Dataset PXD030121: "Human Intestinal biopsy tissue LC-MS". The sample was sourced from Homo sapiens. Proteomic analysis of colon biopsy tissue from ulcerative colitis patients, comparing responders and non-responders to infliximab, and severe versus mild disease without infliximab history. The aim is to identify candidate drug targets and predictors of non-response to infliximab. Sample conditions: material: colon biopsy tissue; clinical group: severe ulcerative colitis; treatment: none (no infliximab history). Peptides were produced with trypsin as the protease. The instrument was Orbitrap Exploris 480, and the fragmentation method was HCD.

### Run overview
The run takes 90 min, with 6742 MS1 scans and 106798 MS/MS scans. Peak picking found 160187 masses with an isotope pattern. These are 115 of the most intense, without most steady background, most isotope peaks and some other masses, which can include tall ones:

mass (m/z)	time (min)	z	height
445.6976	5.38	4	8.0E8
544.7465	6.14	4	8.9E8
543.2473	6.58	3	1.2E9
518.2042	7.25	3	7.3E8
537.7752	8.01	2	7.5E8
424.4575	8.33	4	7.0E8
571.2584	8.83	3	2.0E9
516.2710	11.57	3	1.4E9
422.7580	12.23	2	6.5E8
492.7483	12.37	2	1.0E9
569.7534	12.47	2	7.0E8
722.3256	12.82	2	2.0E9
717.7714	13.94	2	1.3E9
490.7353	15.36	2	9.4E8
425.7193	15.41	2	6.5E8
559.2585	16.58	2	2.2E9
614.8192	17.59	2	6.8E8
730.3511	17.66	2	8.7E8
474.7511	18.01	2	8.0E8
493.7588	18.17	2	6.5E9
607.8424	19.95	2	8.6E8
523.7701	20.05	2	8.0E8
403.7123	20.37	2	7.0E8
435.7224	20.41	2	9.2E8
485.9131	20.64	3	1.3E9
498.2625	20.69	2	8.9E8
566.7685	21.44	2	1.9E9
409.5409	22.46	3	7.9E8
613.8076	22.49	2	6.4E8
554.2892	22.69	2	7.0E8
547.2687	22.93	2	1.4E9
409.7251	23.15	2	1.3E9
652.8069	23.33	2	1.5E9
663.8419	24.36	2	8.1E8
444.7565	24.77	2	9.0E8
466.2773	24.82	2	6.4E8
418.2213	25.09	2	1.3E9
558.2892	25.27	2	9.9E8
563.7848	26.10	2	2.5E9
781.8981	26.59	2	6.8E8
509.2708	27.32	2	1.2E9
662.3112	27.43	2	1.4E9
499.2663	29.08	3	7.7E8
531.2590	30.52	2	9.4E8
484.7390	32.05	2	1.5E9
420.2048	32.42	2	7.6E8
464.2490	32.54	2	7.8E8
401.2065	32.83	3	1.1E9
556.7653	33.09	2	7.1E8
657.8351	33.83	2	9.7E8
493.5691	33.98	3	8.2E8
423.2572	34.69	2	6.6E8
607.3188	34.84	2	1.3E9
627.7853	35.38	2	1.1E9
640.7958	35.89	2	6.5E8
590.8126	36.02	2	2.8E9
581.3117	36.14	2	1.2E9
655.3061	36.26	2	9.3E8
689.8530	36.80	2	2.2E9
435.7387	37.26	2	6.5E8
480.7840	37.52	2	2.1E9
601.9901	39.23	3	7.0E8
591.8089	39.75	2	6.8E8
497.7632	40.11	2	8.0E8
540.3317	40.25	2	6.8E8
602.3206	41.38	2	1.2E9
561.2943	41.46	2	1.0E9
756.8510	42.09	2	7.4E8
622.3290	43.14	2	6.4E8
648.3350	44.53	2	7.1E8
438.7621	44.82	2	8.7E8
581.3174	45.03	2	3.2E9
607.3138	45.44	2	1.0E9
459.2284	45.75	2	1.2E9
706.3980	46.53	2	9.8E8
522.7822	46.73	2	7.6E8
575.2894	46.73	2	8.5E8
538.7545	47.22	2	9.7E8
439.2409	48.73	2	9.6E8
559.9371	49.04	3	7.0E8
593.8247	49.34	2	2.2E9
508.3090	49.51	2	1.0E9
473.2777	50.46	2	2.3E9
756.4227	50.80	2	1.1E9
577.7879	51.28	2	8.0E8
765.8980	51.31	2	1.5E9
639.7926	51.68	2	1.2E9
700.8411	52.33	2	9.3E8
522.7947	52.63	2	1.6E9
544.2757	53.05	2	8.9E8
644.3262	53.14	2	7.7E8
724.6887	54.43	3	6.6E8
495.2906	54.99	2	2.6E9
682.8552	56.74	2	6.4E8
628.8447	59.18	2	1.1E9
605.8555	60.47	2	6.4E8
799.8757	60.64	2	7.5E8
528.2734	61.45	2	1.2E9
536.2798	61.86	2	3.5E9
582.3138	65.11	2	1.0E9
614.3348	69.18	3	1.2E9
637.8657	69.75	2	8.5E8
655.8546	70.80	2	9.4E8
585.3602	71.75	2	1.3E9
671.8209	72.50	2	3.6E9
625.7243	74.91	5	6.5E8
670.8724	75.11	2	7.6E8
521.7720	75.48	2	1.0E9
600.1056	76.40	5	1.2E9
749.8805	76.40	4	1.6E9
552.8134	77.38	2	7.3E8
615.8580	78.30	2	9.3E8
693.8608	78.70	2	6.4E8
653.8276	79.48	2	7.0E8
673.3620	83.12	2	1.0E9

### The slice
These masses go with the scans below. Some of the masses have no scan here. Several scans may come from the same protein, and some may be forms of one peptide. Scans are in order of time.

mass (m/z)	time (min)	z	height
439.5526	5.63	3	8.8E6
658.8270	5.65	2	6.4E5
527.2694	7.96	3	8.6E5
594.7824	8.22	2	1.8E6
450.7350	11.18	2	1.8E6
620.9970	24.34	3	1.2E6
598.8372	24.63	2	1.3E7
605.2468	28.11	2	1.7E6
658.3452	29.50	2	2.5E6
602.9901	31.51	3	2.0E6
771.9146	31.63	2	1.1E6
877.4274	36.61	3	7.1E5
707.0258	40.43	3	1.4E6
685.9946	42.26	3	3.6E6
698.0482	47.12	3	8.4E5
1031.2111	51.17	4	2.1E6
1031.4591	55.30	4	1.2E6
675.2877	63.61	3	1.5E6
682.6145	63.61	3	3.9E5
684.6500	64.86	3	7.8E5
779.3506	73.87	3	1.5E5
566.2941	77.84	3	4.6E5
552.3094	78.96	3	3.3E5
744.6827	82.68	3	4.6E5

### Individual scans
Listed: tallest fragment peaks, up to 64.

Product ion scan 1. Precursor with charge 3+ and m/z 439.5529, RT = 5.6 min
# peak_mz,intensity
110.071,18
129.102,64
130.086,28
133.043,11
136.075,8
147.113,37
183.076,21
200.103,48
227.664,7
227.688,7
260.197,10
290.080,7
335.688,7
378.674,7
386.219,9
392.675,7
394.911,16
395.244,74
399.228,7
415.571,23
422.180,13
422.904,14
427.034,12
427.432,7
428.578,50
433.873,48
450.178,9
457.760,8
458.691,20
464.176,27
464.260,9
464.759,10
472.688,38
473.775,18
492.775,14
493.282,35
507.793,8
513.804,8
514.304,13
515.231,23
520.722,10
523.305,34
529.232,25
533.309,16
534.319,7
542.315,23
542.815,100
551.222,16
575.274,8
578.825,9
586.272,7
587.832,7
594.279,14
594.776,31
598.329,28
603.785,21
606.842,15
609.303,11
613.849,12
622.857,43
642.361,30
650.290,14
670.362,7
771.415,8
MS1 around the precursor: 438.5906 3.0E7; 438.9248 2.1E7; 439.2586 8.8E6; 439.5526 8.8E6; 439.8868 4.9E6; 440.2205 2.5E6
Best hit: KC[Carbamidomethyl]EQTHC[Carbamidomethyl]IIK (prob. 0.99)
From: Mucin-2 (MUC2, Q02817)
Interpreted peaks: 110.071 imm. H, 129.102 y1-H2O, 130.086 y1-NH3, 133.043 imm. C(cam), 147.113 y1, 260.197 y2, 335.688 y5++, 392.675 b6++, 433.873 prec-NH3+++, 464.176 b7-NH3++, 472.688 b7++, 520.722 b8-NH3++, 529.232 b8++, 533.309 y4, 586.272 y9-NH3++, 594.776 y9++, 670.362 y5, 771.415 y6

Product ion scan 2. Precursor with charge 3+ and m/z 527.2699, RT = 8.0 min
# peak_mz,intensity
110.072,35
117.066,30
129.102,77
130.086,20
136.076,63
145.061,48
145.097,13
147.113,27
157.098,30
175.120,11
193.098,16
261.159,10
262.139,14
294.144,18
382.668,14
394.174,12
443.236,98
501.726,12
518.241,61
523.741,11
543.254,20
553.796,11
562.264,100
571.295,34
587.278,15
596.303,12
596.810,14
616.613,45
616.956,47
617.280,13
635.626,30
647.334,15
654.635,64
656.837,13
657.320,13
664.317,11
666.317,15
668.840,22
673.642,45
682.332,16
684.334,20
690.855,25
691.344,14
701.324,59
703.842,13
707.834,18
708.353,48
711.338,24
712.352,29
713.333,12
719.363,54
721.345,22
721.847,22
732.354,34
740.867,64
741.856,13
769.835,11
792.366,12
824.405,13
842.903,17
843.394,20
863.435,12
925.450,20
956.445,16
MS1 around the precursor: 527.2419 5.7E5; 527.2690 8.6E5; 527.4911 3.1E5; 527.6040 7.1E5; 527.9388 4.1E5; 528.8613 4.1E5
Best hit: VGSTENIK[Carbamyl]HQPGGGR (prob. 0.80)
From: Microtubule-associated protein 4 (MAP4, P27816), if the peptide is right
Interpreted peaks: 110.072 imm. H, 129.102 a2, 157.098 b2, 175.120 y1, 443.236 y5, 553.796 y10++, 571.295 y6, 666.317 b13-NH3++, 668.840 y12++, 703.842 y13-NH3++, 708.353 y7, 712.352 y13++, 732.354 y14-NH3++, 740.867 y14++

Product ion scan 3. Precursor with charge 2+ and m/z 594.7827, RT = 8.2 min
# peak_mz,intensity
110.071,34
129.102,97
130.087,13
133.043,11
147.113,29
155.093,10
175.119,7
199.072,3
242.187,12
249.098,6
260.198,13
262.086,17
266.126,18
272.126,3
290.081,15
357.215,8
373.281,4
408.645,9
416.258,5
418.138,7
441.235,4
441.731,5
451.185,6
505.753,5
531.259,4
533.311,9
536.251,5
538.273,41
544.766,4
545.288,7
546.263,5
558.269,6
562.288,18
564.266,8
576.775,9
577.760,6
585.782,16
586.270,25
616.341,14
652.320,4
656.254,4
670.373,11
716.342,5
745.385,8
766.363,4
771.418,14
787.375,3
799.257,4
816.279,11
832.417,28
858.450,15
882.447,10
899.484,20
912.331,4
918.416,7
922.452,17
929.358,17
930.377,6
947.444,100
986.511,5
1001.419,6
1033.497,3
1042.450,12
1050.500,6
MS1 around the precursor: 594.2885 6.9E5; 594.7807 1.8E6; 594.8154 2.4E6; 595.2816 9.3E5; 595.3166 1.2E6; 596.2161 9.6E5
Relative to scan 1, this peptide measures about 128.09 Da lighter. Recurring here: scan 1's y1, y2, y4, y5 and y6. Moved by the same mass, divided by the ion's charge: that scan's b7++ to 408.645 (b6++ here).
Best hit: C[Carbamidomethyl]EQTHC[Carbamidomethyl]IIK (prob. 0.99)
From: Mucin-2 (MUC2, Q02817)
Interpreted peaks: 110.071 imm. H, 129.102 y1-H2O, 130.087 y1-NH3, 133.043 a1, 147.113 y1, 260.198 y2, 262.086 a2, 290.081 b2, 373.281 y3, 408.645 b6++, 418.138 b3, 441.235 y7-H2O++, 441.731 y7-NH3++, 505.753 y8-H2O++, 533.311 y4, 585.782 prec-H2O++, 586.270 prec-NH3++, 656.254 b5, 670.373 y5, 771.418 y6, 799.257 b6-NH3, 816.279 b6, 882.447 y7-NH3, 899.484 y7, 912.331 b7-NH3, 929.358 b7, 1042.450 b8
Another precursor seems to contribute: LKDSEAELQR (2+, m/z 594.82): 175.119 y1, 242.187 b2, 357.215 b3, 616.341 y5, 745.385 y6, 832.417 y7, 947.444 y8

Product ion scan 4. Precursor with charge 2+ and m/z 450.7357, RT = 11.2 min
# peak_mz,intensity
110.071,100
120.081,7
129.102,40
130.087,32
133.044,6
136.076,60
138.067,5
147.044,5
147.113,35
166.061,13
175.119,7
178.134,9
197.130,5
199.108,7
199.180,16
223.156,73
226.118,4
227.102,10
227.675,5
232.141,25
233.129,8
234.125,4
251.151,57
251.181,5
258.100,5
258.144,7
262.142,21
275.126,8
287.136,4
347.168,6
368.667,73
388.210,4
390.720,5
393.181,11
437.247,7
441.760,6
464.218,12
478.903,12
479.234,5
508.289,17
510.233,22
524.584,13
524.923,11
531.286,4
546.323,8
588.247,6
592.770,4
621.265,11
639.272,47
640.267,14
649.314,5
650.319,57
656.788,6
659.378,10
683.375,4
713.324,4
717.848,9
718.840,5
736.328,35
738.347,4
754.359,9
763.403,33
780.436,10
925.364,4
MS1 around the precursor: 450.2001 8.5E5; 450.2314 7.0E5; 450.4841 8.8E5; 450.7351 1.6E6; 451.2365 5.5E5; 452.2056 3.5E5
Best hit: HISVAMDK (prob. 0.99)
From: Beta-1,4-galactosyltransferase 1 (B4GALT1, P15291)
Interpreted peaks: 110.071 imm. H, 129.102 y1-H2O, 130.087 y1-NH3, 147.113 y1, 223.156 a2, 251.151 b2, 258.144 int. SVA, 262.142 y2, 393.181 y3, 437.247 b4, 464.218 y4, 508.289 b5, 650.319 y6, 754.359 b7, 763.403 y7
Another precursor seems to contribute: YPEYDGR (2+, m/z 450.20): 175.119 y1, 232.141 y2, 347.168 y3, 510.233 y4, 639.272 y5, 736.328 y6

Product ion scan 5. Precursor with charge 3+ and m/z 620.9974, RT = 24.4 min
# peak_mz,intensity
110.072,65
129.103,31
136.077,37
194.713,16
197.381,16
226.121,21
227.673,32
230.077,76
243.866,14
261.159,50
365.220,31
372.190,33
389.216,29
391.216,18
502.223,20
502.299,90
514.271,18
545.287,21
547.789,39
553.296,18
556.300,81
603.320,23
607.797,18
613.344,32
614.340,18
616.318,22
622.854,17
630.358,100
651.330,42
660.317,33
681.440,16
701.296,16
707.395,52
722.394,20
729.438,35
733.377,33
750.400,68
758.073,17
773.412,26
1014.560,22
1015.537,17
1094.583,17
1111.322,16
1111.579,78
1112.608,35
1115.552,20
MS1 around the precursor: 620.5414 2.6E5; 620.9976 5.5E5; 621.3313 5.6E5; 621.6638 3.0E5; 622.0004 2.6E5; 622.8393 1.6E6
Best hit: DNIK[Carbamyl]HVPGGGNVQIQNK (prob. 0.90)
From: Microtubule-associated protein 4 (MAP4, P27816)
Interpreted peaks: 110.072 imm. H, 129.103 y1-H2O, 230.077 b2, 261.159 y2, 365.220 y6++, 372.190 y3-NH3, 389.216 y3, 502.299 y4, 514.271 b4, 547.789 y11-NH3++, 556.300 y11++, 607.797 b12-NH3++, 613.344 y5-NH3, 616.318 b12++, 630.358 y5, 651.330 b5, 729.438 y6, 733.377 b6-NH3, 750.400 b6, 1014.560 y10, 1094.583 y11-NH3, 1111.579 y11, 1115.552 b11-NH3

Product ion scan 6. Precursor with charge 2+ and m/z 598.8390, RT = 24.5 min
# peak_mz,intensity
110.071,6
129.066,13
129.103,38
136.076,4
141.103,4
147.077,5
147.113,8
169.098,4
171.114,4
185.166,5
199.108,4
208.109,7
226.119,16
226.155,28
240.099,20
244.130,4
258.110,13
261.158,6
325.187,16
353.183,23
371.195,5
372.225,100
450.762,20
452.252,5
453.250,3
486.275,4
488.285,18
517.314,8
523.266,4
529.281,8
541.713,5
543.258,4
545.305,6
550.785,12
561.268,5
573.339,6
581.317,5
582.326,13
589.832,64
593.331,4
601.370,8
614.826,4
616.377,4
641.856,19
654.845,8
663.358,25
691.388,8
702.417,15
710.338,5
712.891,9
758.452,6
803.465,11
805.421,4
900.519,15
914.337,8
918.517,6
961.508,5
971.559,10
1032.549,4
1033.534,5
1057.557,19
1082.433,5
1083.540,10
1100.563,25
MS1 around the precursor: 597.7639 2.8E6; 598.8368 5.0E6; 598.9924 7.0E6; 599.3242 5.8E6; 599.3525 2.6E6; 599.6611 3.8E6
Best hit: QPAPTTIGGLNK (prob. 0.99)
From: Microtubule-associated protein 4 (MAP4, P27816)
Interpreted peaks: 129.103 y1-H2O, 147.113 y1, 208.109 b2-H2O, 226.119 b2, 244.130 y2-NH3, 261.158 y2, 371.195 int. APTT, 450.762 y9++, 488.285 y5, 589.832 prec-H2O++, 601.370 y6, 702.417 y7, 803.465 y8, 805.421 b9-H2O, 900.519 y9, 971.559 y10, 1032.549 b11-H2O, 1033.534 b11-NH3

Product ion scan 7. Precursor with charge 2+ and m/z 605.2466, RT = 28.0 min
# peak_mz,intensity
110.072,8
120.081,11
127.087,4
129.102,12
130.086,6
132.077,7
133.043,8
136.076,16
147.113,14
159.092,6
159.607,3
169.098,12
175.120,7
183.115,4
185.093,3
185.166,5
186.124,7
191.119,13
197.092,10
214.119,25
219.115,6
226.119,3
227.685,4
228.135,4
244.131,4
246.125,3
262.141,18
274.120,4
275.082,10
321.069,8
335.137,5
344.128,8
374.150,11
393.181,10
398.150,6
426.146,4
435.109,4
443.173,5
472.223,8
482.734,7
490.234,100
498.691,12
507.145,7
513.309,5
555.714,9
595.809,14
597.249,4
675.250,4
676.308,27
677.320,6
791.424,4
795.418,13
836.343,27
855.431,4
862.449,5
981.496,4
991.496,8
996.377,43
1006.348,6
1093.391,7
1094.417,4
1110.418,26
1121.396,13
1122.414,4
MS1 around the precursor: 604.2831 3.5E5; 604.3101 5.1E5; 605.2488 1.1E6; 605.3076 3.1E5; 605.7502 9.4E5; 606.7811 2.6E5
Best hit: VNC[Carbamidomethyl]C[Carbamidomethyl]WPMDK (prob. 0.99)
From: Mucin-2 (MUC2, Q02817)
Interpreted peaks: 129.102 y1-H2O, 130.086 y1-NH3, 133.043 imm. C(cam), 147.113 y1, 159.092 imm. W, 186.124 a2, 197.092 b2-NH3, 214.119 b2, 244.131 y2-H2O, 262.141 y2, 275.082 int. NC[Carbamidomethyl], 321.069 int. C[Carbamidomethyl]C[Carbamidomethyl], 344.128 int. PMD, 374.150 b3, 393.181 y3, 435.109 int. NC[Carbamidomethyl]C[Carbamidomethyl], 472.223 y4-H2O, 490.234 y4, 498.691 y7++, 507.145 int. C[Carbamidomethyl]C[Carbamidomethyl]W, 555.714 y8++, 676.308 y5, 836.343 y6, 996.377 y7, 1093.391 y8-NH3, 1110.418 y8

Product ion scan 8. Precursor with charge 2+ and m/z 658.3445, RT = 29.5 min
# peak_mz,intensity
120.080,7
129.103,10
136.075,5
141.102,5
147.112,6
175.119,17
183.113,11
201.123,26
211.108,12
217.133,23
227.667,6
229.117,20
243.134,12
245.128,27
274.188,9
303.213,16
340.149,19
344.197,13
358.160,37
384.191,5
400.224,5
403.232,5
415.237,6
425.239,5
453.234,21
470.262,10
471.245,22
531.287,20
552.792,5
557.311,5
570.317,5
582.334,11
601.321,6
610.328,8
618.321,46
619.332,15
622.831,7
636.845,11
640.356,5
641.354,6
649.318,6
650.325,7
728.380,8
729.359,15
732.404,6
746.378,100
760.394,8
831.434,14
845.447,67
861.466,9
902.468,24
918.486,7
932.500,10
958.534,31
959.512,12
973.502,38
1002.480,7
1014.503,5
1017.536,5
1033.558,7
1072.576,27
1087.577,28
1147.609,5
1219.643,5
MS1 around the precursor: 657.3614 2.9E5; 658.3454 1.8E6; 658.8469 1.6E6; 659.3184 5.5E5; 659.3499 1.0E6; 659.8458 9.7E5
Best hit: APNTAELK[Carbamyl]IC[Carbamidomethyl]R (prob. 0.40)
From: Transcription factor p65 (RELA, Q04206), if the peptide is right
Interpreted peaks: 141.102 a2, 175.119 y1, 384.191 b4, 619.332 y4, 622.831 y10++, 732.404 y5, 861.466 y6, 932.500 y7, 1033.558 y8, 1147.609 y9

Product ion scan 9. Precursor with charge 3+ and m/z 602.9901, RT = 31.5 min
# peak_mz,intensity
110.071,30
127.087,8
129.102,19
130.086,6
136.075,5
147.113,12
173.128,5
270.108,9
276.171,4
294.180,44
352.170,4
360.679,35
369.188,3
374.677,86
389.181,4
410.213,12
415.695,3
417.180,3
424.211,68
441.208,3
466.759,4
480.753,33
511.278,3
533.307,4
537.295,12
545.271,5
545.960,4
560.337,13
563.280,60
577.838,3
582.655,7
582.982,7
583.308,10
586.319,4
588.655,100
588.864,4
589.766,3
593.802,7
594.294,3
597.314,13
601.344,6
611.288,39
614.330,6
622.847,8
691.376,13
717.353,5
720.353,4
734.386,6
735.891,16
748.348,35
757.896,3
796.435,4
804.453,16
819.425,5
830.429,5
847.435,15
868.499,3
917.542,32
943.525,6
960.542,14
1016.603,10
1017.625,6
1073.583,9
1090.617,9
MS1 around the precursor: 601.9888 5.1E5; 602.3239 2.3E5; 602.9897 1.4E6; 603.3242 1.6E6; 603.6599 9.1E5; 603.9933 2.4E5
Best hit: RPDNQHVILK[Carbamyl]PGDFK (prob. 0.90)
From: Mucin-2 (MUC2, Q02817)
Interpreted peaks: 110.071 imm. H, 129.102 y1-H2O, 130.086 y1-NH3, 147.113 y1, 270.108 int. PGD, 276.171 y2-H2O, 294.180 y2, 369.188 b3, 374.677 b6++, 415.695 b7-NH3++, 424.211 b7++, 441.208 int. K[Carbamyl]PGD, 480.753 b8++, 537.295 b9++, 545.271 y5-H2O, 563.280 y5, 597.314 prec-NH3+++, 611.288 b5, 614.330 b10-NH3++, 622.847 b10++, 717.353 y6-NH3, 720.353 a6, 734.386 y6, 748.348 b6, 943.525 y8-NH3, 960.542 y8, 1073.583 b9

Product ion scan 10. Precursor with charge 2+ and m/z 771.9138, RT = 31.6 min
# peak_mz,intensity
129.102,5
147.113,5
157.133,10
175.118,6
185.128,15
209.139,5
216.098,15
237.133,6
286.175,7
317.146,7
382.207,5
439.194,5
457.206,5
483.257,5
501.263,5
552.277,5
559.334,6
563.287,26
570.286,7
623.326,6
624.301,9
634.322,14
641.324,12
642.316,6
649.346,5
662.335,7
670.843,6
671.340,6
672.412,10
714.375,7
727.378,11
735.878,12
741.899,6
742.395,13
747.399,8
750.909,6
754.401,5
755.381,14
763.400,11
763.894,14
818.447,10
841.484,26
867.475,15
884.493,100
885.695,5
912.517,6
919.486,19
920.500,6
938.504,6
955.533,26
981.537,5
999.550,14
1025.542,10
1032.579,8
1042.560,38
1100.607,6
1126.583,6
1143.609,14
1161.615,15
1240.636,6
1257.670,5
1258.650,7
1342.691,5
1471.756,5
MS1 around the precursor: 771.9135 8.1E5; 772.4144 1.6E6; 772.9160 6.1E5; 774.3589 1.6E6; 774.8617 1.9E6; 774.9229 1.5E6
Best hit: LATNTSAPDLK[Carbamyl]NVR (prob. 0.90)
From: Microtubule-associated protein 4 (MAP4, P27816)
Interpreted peaks: 157.133 a2, 175.118 y1, 185.128 b2, 216.098 int. TN, 286.175 b3, 317.146 int. TNT, 382.207 b4-H2O, 483.257 b5-H2O, 501.263 b5, 559.334 y4, 570.286 b6-H2O, 641.324 b7-H2O, 642.316 b7-NH3, 670.843 y12-H2O++, 671.340 y12-NH3++, 672.412 y5, 763.400 prec-NH3++, 867.475 y7-NH3, 884.493 y7, 938.504 y8-NH3, 955.533 y8, 1025.542 y9-NH3, 1042.560 y9, 1126.583 y10-NH3, 1143.609 y10, 1240.636 y11-NH3

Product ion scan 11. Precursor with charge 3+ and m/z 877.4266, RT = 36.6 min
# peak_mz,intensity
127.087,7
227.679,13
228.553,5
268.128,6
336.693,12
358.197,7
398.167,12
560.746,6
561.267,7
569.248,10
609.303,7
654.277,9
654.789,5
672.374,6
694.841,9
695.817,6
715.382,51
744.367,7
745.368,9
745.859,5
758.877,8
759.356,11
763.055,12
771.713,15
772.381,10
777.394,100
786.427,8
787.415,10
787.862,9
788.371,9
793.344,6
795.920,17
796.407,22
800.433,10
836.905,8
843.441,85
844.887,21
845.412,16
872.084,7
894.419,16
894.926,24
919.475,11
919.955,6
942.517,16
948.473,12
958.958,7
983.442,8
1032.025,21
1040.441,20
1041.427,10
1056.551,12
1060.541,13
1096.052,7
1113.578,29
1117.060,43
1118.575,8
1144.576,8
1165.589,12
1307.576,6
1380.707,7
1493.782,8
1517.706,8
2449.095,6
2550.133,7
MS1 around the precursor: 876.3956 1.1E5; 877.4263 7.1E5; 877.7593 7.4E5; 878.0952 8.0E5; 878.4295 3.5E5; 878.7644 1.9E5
Best hit: not identified

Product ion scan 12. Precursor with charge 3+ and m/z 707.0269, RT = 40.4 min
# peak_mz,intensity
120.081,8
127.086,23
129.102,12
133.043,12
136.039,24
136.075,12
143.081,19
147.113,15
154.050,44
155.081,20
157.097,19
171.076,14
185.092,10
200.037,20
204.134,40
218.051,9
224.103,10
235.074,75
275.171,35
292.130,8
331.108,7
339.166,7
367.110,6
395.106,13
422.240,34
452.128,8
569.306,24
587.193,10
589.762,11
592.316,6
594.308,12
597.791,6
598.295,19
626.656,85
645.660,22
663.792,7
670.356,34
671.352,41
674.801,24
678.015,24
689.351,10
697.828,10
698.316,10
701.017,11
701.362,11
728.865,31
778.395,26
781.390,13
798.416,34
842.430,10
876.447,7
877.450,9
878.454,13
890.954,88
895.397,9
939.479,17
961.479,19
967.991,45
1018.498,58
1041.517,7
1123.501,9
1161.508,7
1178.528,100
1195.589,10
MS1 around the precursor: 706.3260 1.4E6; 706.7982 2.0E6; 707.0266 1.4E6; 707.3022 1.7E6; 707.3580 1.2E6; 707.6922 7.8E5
Best hit: SPGPPQVDGTPTMSLERPPR (prob. 0.90)
From: Phosphoinositide 3-kinase adapter protein 1 (PIK3AP1, Q6ZUJ8)
Interpreted peaks: 157.097 a2, 185.092 b2, 224.103 b3-H2O, 339.166 b4, 592.316 y10++, 626.656 y17+++, 645.660 y18+++, 671.352 y12++, 678.015 y19+++, 701.017 prec-H2O+++, 728.865 y13++, 778.395 y14++, 842.430 y15++, 890.954 y16++, 939.479 y17++, 967.991 y18++
Another precursor seems to contribute: SM[Oxidation]C[Carbamidomethyl]GYQTFFAGK (2+, m/z 706.80): 147.113 y1, 204.134 y2, 235.074 b2, 275.171 y3, 395.106 b3, 422.240 y4, 452.128 b4, 569.306 y5, 670.356 y6, 798.416 y7, 961.479 y8, 1018.498 y9, 1178.528 y10

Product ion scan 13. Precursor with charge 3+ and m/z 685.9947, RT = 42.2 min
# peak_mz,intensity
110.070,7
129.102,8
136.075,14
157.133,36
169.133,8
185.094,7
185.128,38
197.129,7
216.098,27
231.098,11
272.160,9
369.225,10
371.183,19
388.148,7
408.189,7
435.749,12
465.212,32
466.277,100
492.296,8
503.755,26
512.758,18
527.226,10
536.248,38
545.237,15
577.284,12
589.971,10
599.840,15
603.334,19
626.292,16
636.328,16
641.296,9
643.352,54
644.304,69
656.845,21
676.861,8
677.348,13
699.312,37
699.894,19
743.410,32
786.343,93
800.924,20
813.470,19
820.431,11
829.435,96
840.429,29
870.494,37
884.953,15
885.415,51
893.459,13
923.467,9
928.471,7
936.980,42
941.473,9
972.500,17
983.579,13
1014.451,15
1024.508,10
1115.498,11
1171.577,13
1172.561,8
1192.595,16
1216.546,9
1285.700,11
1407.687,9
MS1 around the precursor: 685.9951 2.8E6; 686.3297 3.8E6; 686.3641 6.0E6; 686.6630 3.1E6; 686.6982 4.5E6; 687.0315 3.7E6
Best hit: VPC[Carbamidomethyl]STVPVTTEVSYAGC[Carbamidomethyl]TK (prob. 0.99)
From: Mucin-2 (MUC2, Q02817)
Interpreted peaks: 129.102 y1-H2O, 136.075 imm. Y, 169.133 a2, 197.129 b2, 408.189 y3, 465.212 y4, 527.226 b5-H2O, 536.248 y5, 545.237 b5, 626.292 b6-H2O, 644.304 b6, 699.312 y6, 786.343 y7, 840.429 b8, 885.415 y8, 923.467 b9-H2O, 941.473 b9, 1014.451 y9, 1024.508 b10-H2O, 1115.498 y10, 1171.577 b11, 1216.546 y11
Another precursor seems to contribute: LASQGDSISSQLGPIHPPPR (3+, m/z 686.36): 185.128 b2, 272.160 b3, 369.225 y3, 466.277 y4, 603.334 y5, 813.470 y7, 870.494 y8, 983.579 y9, 1285.700 y12

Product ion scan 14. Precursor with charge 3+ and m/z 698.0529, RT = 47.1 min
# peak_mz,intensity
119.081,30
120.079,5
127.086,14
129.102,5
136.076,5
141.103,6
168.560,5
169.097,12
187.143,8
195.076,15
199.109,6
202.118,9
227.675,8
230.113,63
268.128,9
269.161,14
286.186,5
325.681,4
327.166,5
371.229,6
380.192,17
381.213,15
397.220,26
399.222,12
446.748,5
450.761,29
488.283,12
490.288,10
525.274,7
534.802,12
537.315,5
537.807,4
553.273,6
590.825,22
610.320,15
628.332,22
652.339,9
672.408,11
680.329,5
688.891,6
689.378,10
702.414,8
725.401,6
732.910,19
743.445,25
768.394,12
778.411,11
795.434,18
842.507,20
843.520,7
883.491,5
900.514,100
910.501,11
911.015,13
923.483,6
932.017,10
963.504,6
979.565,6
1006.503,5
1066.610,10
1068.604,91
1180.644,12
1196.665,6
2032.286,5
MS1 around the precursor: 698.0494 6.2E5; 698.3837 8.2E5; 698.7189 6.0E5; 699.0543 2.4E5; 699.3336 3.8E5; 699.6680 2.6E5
Best hit: TQPTSLPK[Carbamyl]QPAPTTIGGLNK (prob. 0.35)
From: Microtubule-associated protein 4 (MAP4, P27816), if the peptide is right
Interpreted peaks: 129.102 y1-H2O, 141.103 int. PA-CO, 169.097 int. PA, 199.109 int. PT, 202.118 a2, 230.113 b2, 269.161 int. PK[Carbamyl], 327.166 b3, 397.220 int. PK[Carbamyl]Q, 399.222 int. PTSL, 450.761 y9++, 488.283 y5, 534.802 y11++, 610.320 b6-H2O, 628.332 b6, 702.414 y7, 732.910 y14++, 883.491 y17++, 900.514 y9, 932.017 y18++, 1068.604 y11, 1196.665 y12

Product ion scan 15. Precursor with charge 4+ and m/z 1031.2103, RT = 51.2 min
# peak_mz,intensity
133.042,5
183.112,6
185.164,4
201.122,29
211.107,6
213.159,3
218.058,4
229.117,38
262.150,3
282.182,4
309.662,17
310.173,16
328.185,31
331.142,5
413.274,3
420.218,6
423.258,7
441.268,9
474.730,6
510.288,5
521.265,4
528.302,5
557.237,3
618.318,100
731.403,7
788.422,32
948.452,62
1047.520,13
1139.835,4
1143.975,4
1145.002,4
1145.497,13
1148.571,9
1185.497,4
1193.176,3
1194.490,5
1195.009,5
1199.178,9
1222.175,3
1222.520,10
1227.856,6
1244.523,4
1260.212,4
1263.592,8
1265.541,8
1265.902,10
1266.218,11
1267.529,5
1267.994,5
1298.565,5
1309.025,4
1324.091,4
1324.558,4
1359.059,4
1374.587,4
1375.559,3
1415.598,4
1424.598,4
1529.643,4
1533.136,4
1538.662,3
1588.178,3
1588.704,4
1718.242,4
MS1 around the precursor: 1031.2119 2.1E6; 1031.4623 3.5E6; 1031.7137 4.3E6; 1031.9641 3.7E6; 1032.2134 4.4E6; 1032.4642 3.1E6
Best hit: EVVLSC[Carbamidomethyl]PNGGSLTHTYTHIESC[Carbamidomethyl]QC[Carbamidomethyl]QDTVC[Carbamidomethyl]GLPTGTSR (prob. 0.90)
From: Mucin-2 (MUC2, Q02817)
Interpreted peaks: 133.042 imm. C(cam), 185.164 int. VL-CO, 201.122 a2, 211.107 b2-H2O, 213.159 int. VL, 218.058 int. C[Carbamidomethyl]G, 229.117 b2, 262.150 y2, 309.662 y6++, 310.173 b3-H2O, 328.185 b3, 331.142 int. C[Carbamidomethyl]GL, 413.274 a4, 420.218 y4, 423.258 b4-H2O, 441.268 b4, 474.730 y9++, 510.288 b5-H2O, 521.265 y5, 528.302 b5, 618.318 y6, 731.403 y7, 788.422 y8, 948.452 y9, 1047.520 y10, 1145.497 y31+++, 1148.571 y11, 1195.009 y21-H2O++, 1227.856 y33+++, 1263.592 y12, 1298.565 y35+++, 1529.643 b27-NH3++

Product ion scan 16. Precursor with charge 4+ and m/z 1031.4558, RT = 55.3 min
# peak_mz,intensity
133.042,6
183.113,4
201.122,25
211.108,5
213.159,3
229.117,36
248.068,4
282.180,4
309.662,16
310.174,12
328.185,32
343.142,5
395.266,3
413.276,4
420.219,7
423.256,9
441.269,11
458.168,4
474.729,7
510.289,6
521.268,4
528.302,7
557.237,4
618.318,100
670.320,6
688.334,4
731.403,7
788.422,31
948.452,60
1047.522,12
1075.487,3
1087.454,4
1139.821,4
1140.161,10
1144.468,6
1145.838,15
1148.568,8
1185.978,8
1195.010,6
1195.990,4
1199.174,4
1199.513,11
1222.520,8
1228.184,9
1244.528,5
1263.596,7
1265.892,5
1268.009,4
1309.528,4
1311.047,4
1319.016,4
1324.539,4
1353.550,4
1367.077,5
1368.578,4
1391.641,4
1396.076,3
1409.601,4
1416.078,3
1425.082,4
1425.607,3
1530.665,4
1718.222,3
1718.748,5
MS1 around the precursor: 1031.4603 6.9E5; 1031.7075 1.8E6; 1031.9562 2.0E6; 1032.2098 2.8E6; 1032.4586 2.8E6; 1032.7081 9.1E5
Relative to scan 15, the neutral mass is about 0.98 Da heavier. Shared peaks include scan 15's y6++, y7, y8, y9, y9++, y10, y11 and y12. Shifted by that mass, divided by the ion's charge: scan 15's y31+++ to 1145.838, y33+++ to 1228.184.
Best hit: EVVLSC[Carbamidomethyl]PN[Deamidated]GGSLTHTYTHIESC[Carbamidomethyl]QC[Carbamidomethyl]QDTVC[Carbamidomethyl]GLPTGTSR (prob. 0.85)
From: Mucin-2 (MUC2, Q02817)
Interpreted peaks: 133.042 imm. C(cam), 201.122 a2, 211.108 b2-H2O, 213.159 int. VL, 229.117 b2, 248.068 int. SC[Carbamidomethyl], 309.662 y6++, 310.174 b3-H2O, 328.185 b3, 413.276 a4, 420.219 y4, 423.256 b4-H2O, 441.269 b4, 474.729 y9++, 510.289 b5-H2O, 521.268 y5, 528.302 b5, 618.318 y6, 670.320 b6-H2O, 688.334 b6, 731.403 y7, 788.422 y8, 948.452 y9, 1047.522 y10, 1145.838 y31+++, 1148.568 y11, 1195.010 y21-H2O++, 1199.174 y32+++, 1199.513 y32+++ isotope, 1228.184 y33+++, 1263.596 y12, 1265.892 y34+++, 1391.641 y13, 1396.076 y24-NH3++

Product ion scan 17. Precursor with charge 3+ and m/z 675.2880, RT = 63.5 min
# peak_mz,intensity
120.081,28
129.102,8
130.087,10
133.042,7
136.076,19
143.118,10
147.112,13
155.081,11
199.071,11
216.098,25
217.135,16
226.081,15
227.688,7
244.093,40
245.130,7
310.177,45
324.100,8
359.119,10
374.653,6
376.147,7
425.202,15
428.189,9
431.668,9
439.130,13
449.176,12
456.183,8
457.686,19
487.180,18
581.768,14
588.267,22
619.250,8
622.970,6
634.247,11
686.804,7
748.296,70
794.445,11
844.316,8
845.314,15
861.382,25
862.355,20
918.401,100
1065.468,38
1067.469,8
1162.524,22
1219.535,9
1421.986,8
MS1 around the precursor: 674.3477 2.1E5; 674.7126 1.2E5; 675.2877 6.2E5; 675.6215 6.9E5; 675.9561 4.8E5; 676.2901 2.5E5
Best hit: NEDQFGNGPFGLC[Carbamidomethyl]YDYK (prob. 0.99)
From: Mucin-2 (MUC2, Q02817)
Interpreted peaks: 120.081 imm. F, 129.102 y1-H2O, 130.087 y1-NH3, 133.042 imm. C(cam), 136.076 imm. Y, 147.112 y1, 155.081 int. GP, 216.098 a2, 217.135 int. PF-CO, 226.081 b2-H2O, 244.093 b2, 245.130 int. PF, 310.177 y2, 324.100 int. C[Carbamidomethyl]Y, 359.119 b3, 374.653 y5++, 425.202 y3, 439.130 int. C[Carbamidomethyl]YD, 487.180 b4, 581.768 y9++, 588.267 y4, 634.247 b5, 686.804 y12-H2O++, 748.296 y5, 844.316 b8-H2O, 845.314 b8-NH3, 861.382 y6, 918.401 y7, 1065.468 y8, 1162.524 y9, 1219.535 y10

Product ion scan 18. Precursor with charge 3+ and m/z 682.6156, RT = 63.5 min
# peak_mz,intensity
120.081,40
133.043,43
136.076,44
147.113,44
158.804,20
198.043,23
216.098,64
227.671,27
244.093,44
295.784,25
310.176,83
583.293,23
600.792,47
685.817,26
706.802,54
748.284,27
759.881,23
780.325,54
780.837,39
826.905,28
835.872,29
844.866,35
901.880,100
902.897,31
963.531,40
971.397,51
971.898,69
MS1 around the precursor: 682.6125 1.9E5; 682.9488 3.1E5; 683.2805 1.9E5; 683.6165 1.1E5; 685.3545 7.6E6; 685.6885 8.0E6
Best hit: NEDQFGNGPFGLC[Carbamidomethyl]YDYK + a sodium ion in place of a proton (+21.982 Da) (site open) (prob. 0.40)
From: Mucin-2 (MUC2, Q02817), if the peptide is right
Interpreted peaks: 120.081 imm. F, 133.043 imm. C(cam), 136.076 imm. Y, 147.113 y1, 216.098 a2, 244.093 b2, 310.176 y2, 706.802 y12++, 780.325 y13++, 901.880 y15++

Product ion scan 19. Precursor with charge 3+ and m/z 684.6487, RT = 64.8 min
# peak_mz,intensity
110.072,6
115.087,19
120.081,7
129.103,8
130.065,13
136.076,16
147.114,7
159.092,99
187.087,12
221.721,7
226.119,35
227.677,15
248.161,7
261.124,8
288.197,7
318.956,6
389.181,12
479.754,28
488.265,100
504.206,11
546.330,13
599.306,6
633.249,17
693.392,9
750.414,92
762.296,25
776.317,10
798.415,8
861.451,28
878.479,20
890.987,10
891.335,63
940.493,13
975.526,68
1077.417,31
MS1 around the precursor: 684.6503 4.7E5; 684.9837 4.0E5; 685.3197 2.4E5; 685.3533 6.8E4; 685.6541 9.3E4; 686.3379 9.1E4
Best hit: DPYQEEEWPQGFGQLTK (prob. 0.99)
From: Lysosomal acid phosphatase (ACP2, P11117)
Interpreted peaks: 120.081 imm. F, 129.103 y1-H2O, 136.076 imm. Y, 147.114 y1, 159.092 imm. W, 226.119 int. PQ, 248.161 y2, 261.124 int. PY, 389.181 int. PYQ, 479.754 y9-NH3++, 488.265 y9++, 504.206 b4, 546.330 y5, 633.249 b5, 693.392 y6, 750.414 y7, 762.296 b6, 861.451 y8-NH3, 878.479 y8, 891.335 b7, 975.526 y9, 1077.417 b8

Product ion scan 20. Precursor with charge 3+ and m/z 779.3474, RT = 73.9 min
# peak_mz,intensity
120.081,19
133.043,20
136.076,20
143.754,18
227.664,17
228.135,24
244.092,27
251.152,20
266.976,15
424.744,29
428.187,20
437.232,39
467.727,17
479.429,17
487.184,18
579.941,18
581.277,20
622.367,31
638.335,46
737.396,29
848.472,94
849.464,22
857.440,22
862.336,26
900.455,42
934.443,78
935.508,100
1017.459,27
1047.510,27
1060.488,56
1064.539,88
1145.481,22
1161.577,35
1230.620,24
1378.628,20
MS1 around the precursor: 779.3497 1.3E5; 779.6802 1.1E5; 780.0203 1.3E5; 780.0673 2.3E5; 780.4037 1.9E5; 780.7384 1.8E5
Best hit: NEDQFGNGPFGLC[Carbamidomethyl]YDYK[Carbamyl]IR (prob. 0.40)
From: Mucin-2 (MUC2, Q02817), if the peptide is right
Interpreted peaks: 120.081 imm. F, 133.043 imm. C(cam), 136.076 imm. Y, 244.092 b2, 487.184 b4, 622.367 y4, 737.396 y5, 862.336 b8, 900.455 y6, 1060.488 y7, 1145.481 b11-H2O

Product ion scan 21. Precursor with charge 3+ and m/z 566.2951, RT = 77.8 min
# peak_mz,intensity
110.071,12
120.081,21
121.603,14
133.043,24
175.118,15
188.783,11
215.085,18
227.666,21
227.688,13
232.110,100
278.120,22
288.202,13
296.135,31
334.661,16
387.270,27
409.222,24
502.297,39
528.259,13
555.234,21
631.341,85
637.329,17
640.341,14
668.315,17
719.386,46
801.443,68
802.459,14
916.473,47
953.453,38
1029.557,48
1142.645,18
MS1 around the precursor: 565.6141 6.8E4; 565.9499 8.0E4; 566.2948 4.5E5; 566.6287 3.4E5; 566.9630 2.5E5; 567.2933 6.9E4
Best hit: C[Carbamidomethyl]VASHLLDGLEDVLR (prob. 0.99)
From: Adhesion G protein-coupled receptor E2 (ADGRE2, Q9UHX3)
Interpreted peaks: 110.071 imm. H, 133.043 a1, 175.118 y1, 232.110 a2, 278.120 b5++, 288.202 y2, 296.135 int. ASH, 334.661 b6++, 387.270 y3, 502.297 y4, 555.234 b5, 631.341 y5, 668.315 b6, 719.386 y13++, 801.443 y7, 916.473 y8, 953.453 b9, 1029.557 y9, 1142.645 y10

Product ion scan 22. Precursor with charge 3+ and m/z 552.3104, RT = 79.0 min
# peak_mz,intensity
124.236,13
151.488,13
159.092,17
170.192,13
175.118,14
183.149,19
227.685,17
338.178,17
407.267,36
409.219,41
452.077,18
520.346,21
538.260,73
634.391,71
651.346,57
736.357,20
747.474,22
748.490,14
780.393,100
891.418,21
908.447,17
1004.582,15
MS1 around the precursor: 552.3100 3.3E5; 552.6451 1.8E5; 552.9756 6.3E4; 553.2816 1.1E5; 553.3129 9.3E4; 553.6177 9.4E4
Best hit: LPPVLNLQELEAYR (prob. 0.98)
From: Syndetin (VPS50, Q96JG6)
Interpreted peaks: 175.118 y1, 183.149 a2, 338.178 y2, 407.267 b4, 409.219 y3, 520.346 b5, 538.260 y4, 634.391 b6, 651.346 y5, 747.474 b7, 780.393 y6, 891.418 y7-NH3, 908.447 y7, 1004.582 b9

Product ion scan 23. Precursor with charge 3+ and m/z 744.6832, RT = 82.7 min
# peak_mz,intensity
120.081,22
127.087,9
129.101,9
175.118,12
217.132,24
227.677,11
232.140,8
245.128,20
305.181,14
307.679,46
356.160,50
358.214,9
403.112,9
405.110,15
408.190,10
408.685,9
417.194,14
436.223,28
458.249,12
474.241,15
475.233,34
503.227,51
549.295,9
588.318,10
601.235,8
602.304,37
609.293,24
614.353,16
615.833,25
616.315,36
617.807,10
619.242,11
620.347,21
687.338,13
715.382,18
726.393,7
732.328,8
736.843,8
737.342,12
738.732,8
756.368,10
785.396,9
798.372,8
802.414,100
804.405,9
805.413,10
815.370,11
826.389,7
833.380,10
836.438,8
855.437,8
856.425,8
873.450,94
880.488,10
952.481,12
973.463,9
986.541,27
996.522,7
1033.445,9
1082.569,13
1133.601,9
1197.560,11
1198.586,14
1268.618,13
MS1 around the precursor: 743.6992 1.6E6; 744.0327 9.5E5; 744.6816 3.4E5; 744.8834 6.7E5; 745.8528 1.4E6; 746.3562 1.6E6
Best hit: K[Carbamyl]ADC[Carbamidomethyl]TITMADSDFLALMTGK (prob. 0.85)
From: Sterol carrier protein 2 (SCP2, P22307)
Interpreted peaks: 120.081 imm. F, 129.101 y1-H2O, 305.181 y3, 358.214 y7-H2O++, 408.190 b7-H2O++, 408.685 b7-NH3++, 417.194 b7++, 436.223 y4, 601.235 b5-H2O, 619.242 b5, 620.347 y6, 732.328 b6, 815.370 b7-H2O, 833.380 b7, 880.488 y8, 1082.569 y10, 1197.560 y11, 1268.618 y12

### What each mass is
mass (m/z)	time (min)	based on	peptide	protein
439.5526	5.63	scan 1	KC[Carbamidomethyl]EQTHC[Carbamidomethyl]IIK	MUC2
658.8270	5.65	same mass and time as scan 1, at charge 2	KC[Carbamidomethyl]EQTHC[Carbamidomethyl]IIK	MUC2
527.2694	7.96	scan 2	VGSTENIK[Carbamyl]HQPGGGR (uncertain)	MAP4, if the peptide is right
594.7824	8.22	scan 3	C[Carbamidomethyl]EQTHC[Carbamidomethyl]IIK	MUC2
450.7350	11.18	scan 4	HISVAMDK	B4GALT1
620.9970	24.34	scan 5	DNIK[Carbamyl]HVPGGGNVQIQNK	MAP4
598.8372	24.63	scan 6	QPAPTTIGGLNK	MAP4
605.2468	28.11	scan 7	VNC[Carbamidomethyl]C[Carbamidomethyl]WPMDK	MUC2
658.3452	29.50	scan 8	APNTAELK[Carbamyl]IC[Carbamidomethyl]R (only a guess)	RELA, if the peptide is right
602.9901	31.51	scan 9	RPDNQHVILK[Carbamyl]PGDFK	MUC2
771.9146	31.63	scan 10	LATNTSAPDLK[Carbamyl]NVR	MAP4
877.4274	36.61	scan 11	no label	-
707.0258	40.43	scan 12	SPGPPQVDGTPTMSLERPPR	PIK3AP1
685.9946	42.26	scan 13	VPC[Carbamidomethyl]STVPVTTEVSYAGC[Carbamidomethyl]TK	MUC2
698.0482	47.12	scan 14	TQPTSLPK[Carbamyl]QPAPTTIGGLNK (only a guess)	MAP4, if the peptide is right
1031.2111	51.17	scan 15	EVVLSC[Carbamidomethyl]PNGGSLTHTYTHIESC[Carbamidomethyl]QC[Carbamidomethyl]QDTVC[Carbamidomethyl]GLPTGTSR	MUC2
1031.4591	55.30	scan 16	EVVLSC[Carbamidomethyl]PN[Deamidated]GGSLTHTYTHIESC[Carbamidomethyl]QC[Carbamidomethyl]QDTVC[Carbamidomethyl]GLPTGTSR	MUC2
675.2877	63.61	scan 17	NEDQFGNGPFGLC[Carbamidomethyl]YDYK	MUC2
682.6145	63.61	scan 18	NEDQFGNGPFGLC[Carbamidomethyl]YDYK plus a sodium ion in place of a proton (+21.982 Da), site not determined (only a guess)	MUC2, if the peptide is right
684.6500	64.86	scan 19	DPYQEEEWPQGFGQLTK	ACP2
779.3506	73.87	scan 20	NEDQFGNGPFGLC[Carbamidomethyl]YDYK[Carbamyl]IR (only a guess)	MUC2, if the peptide is right
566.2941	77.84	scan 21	C[Carbamidomethyl]VASHLLDGLEDVLR	ADGRE2
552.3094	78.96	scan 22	LPPVLNLQELEAYR	VPS50
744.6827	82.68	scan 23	K[Carbamyl]ADC[Carbamidomethyl]TITMADSDFLALMTGK	SCP2

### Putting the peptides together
- Scans 1, 3, 7, 9, 13, 15, 16 and 17: 7 peptides of Mucin-2 (MUC2, Q02817). These scans cover residues 1367-1383, 1386-1394, 5099-5123, 5183-5201 and 5241-5277 of its 5289 residues. Scans 18 and 20 may belong here too.
- Scans 5, 6 and 10: 3 peptides of Microtubule-associated protein 4 (MAP4, P27816). These scans cover residues 727-738, 923-936 and 1012-1028 of its 1152 residues. Scans 2 and 14 may belong here too.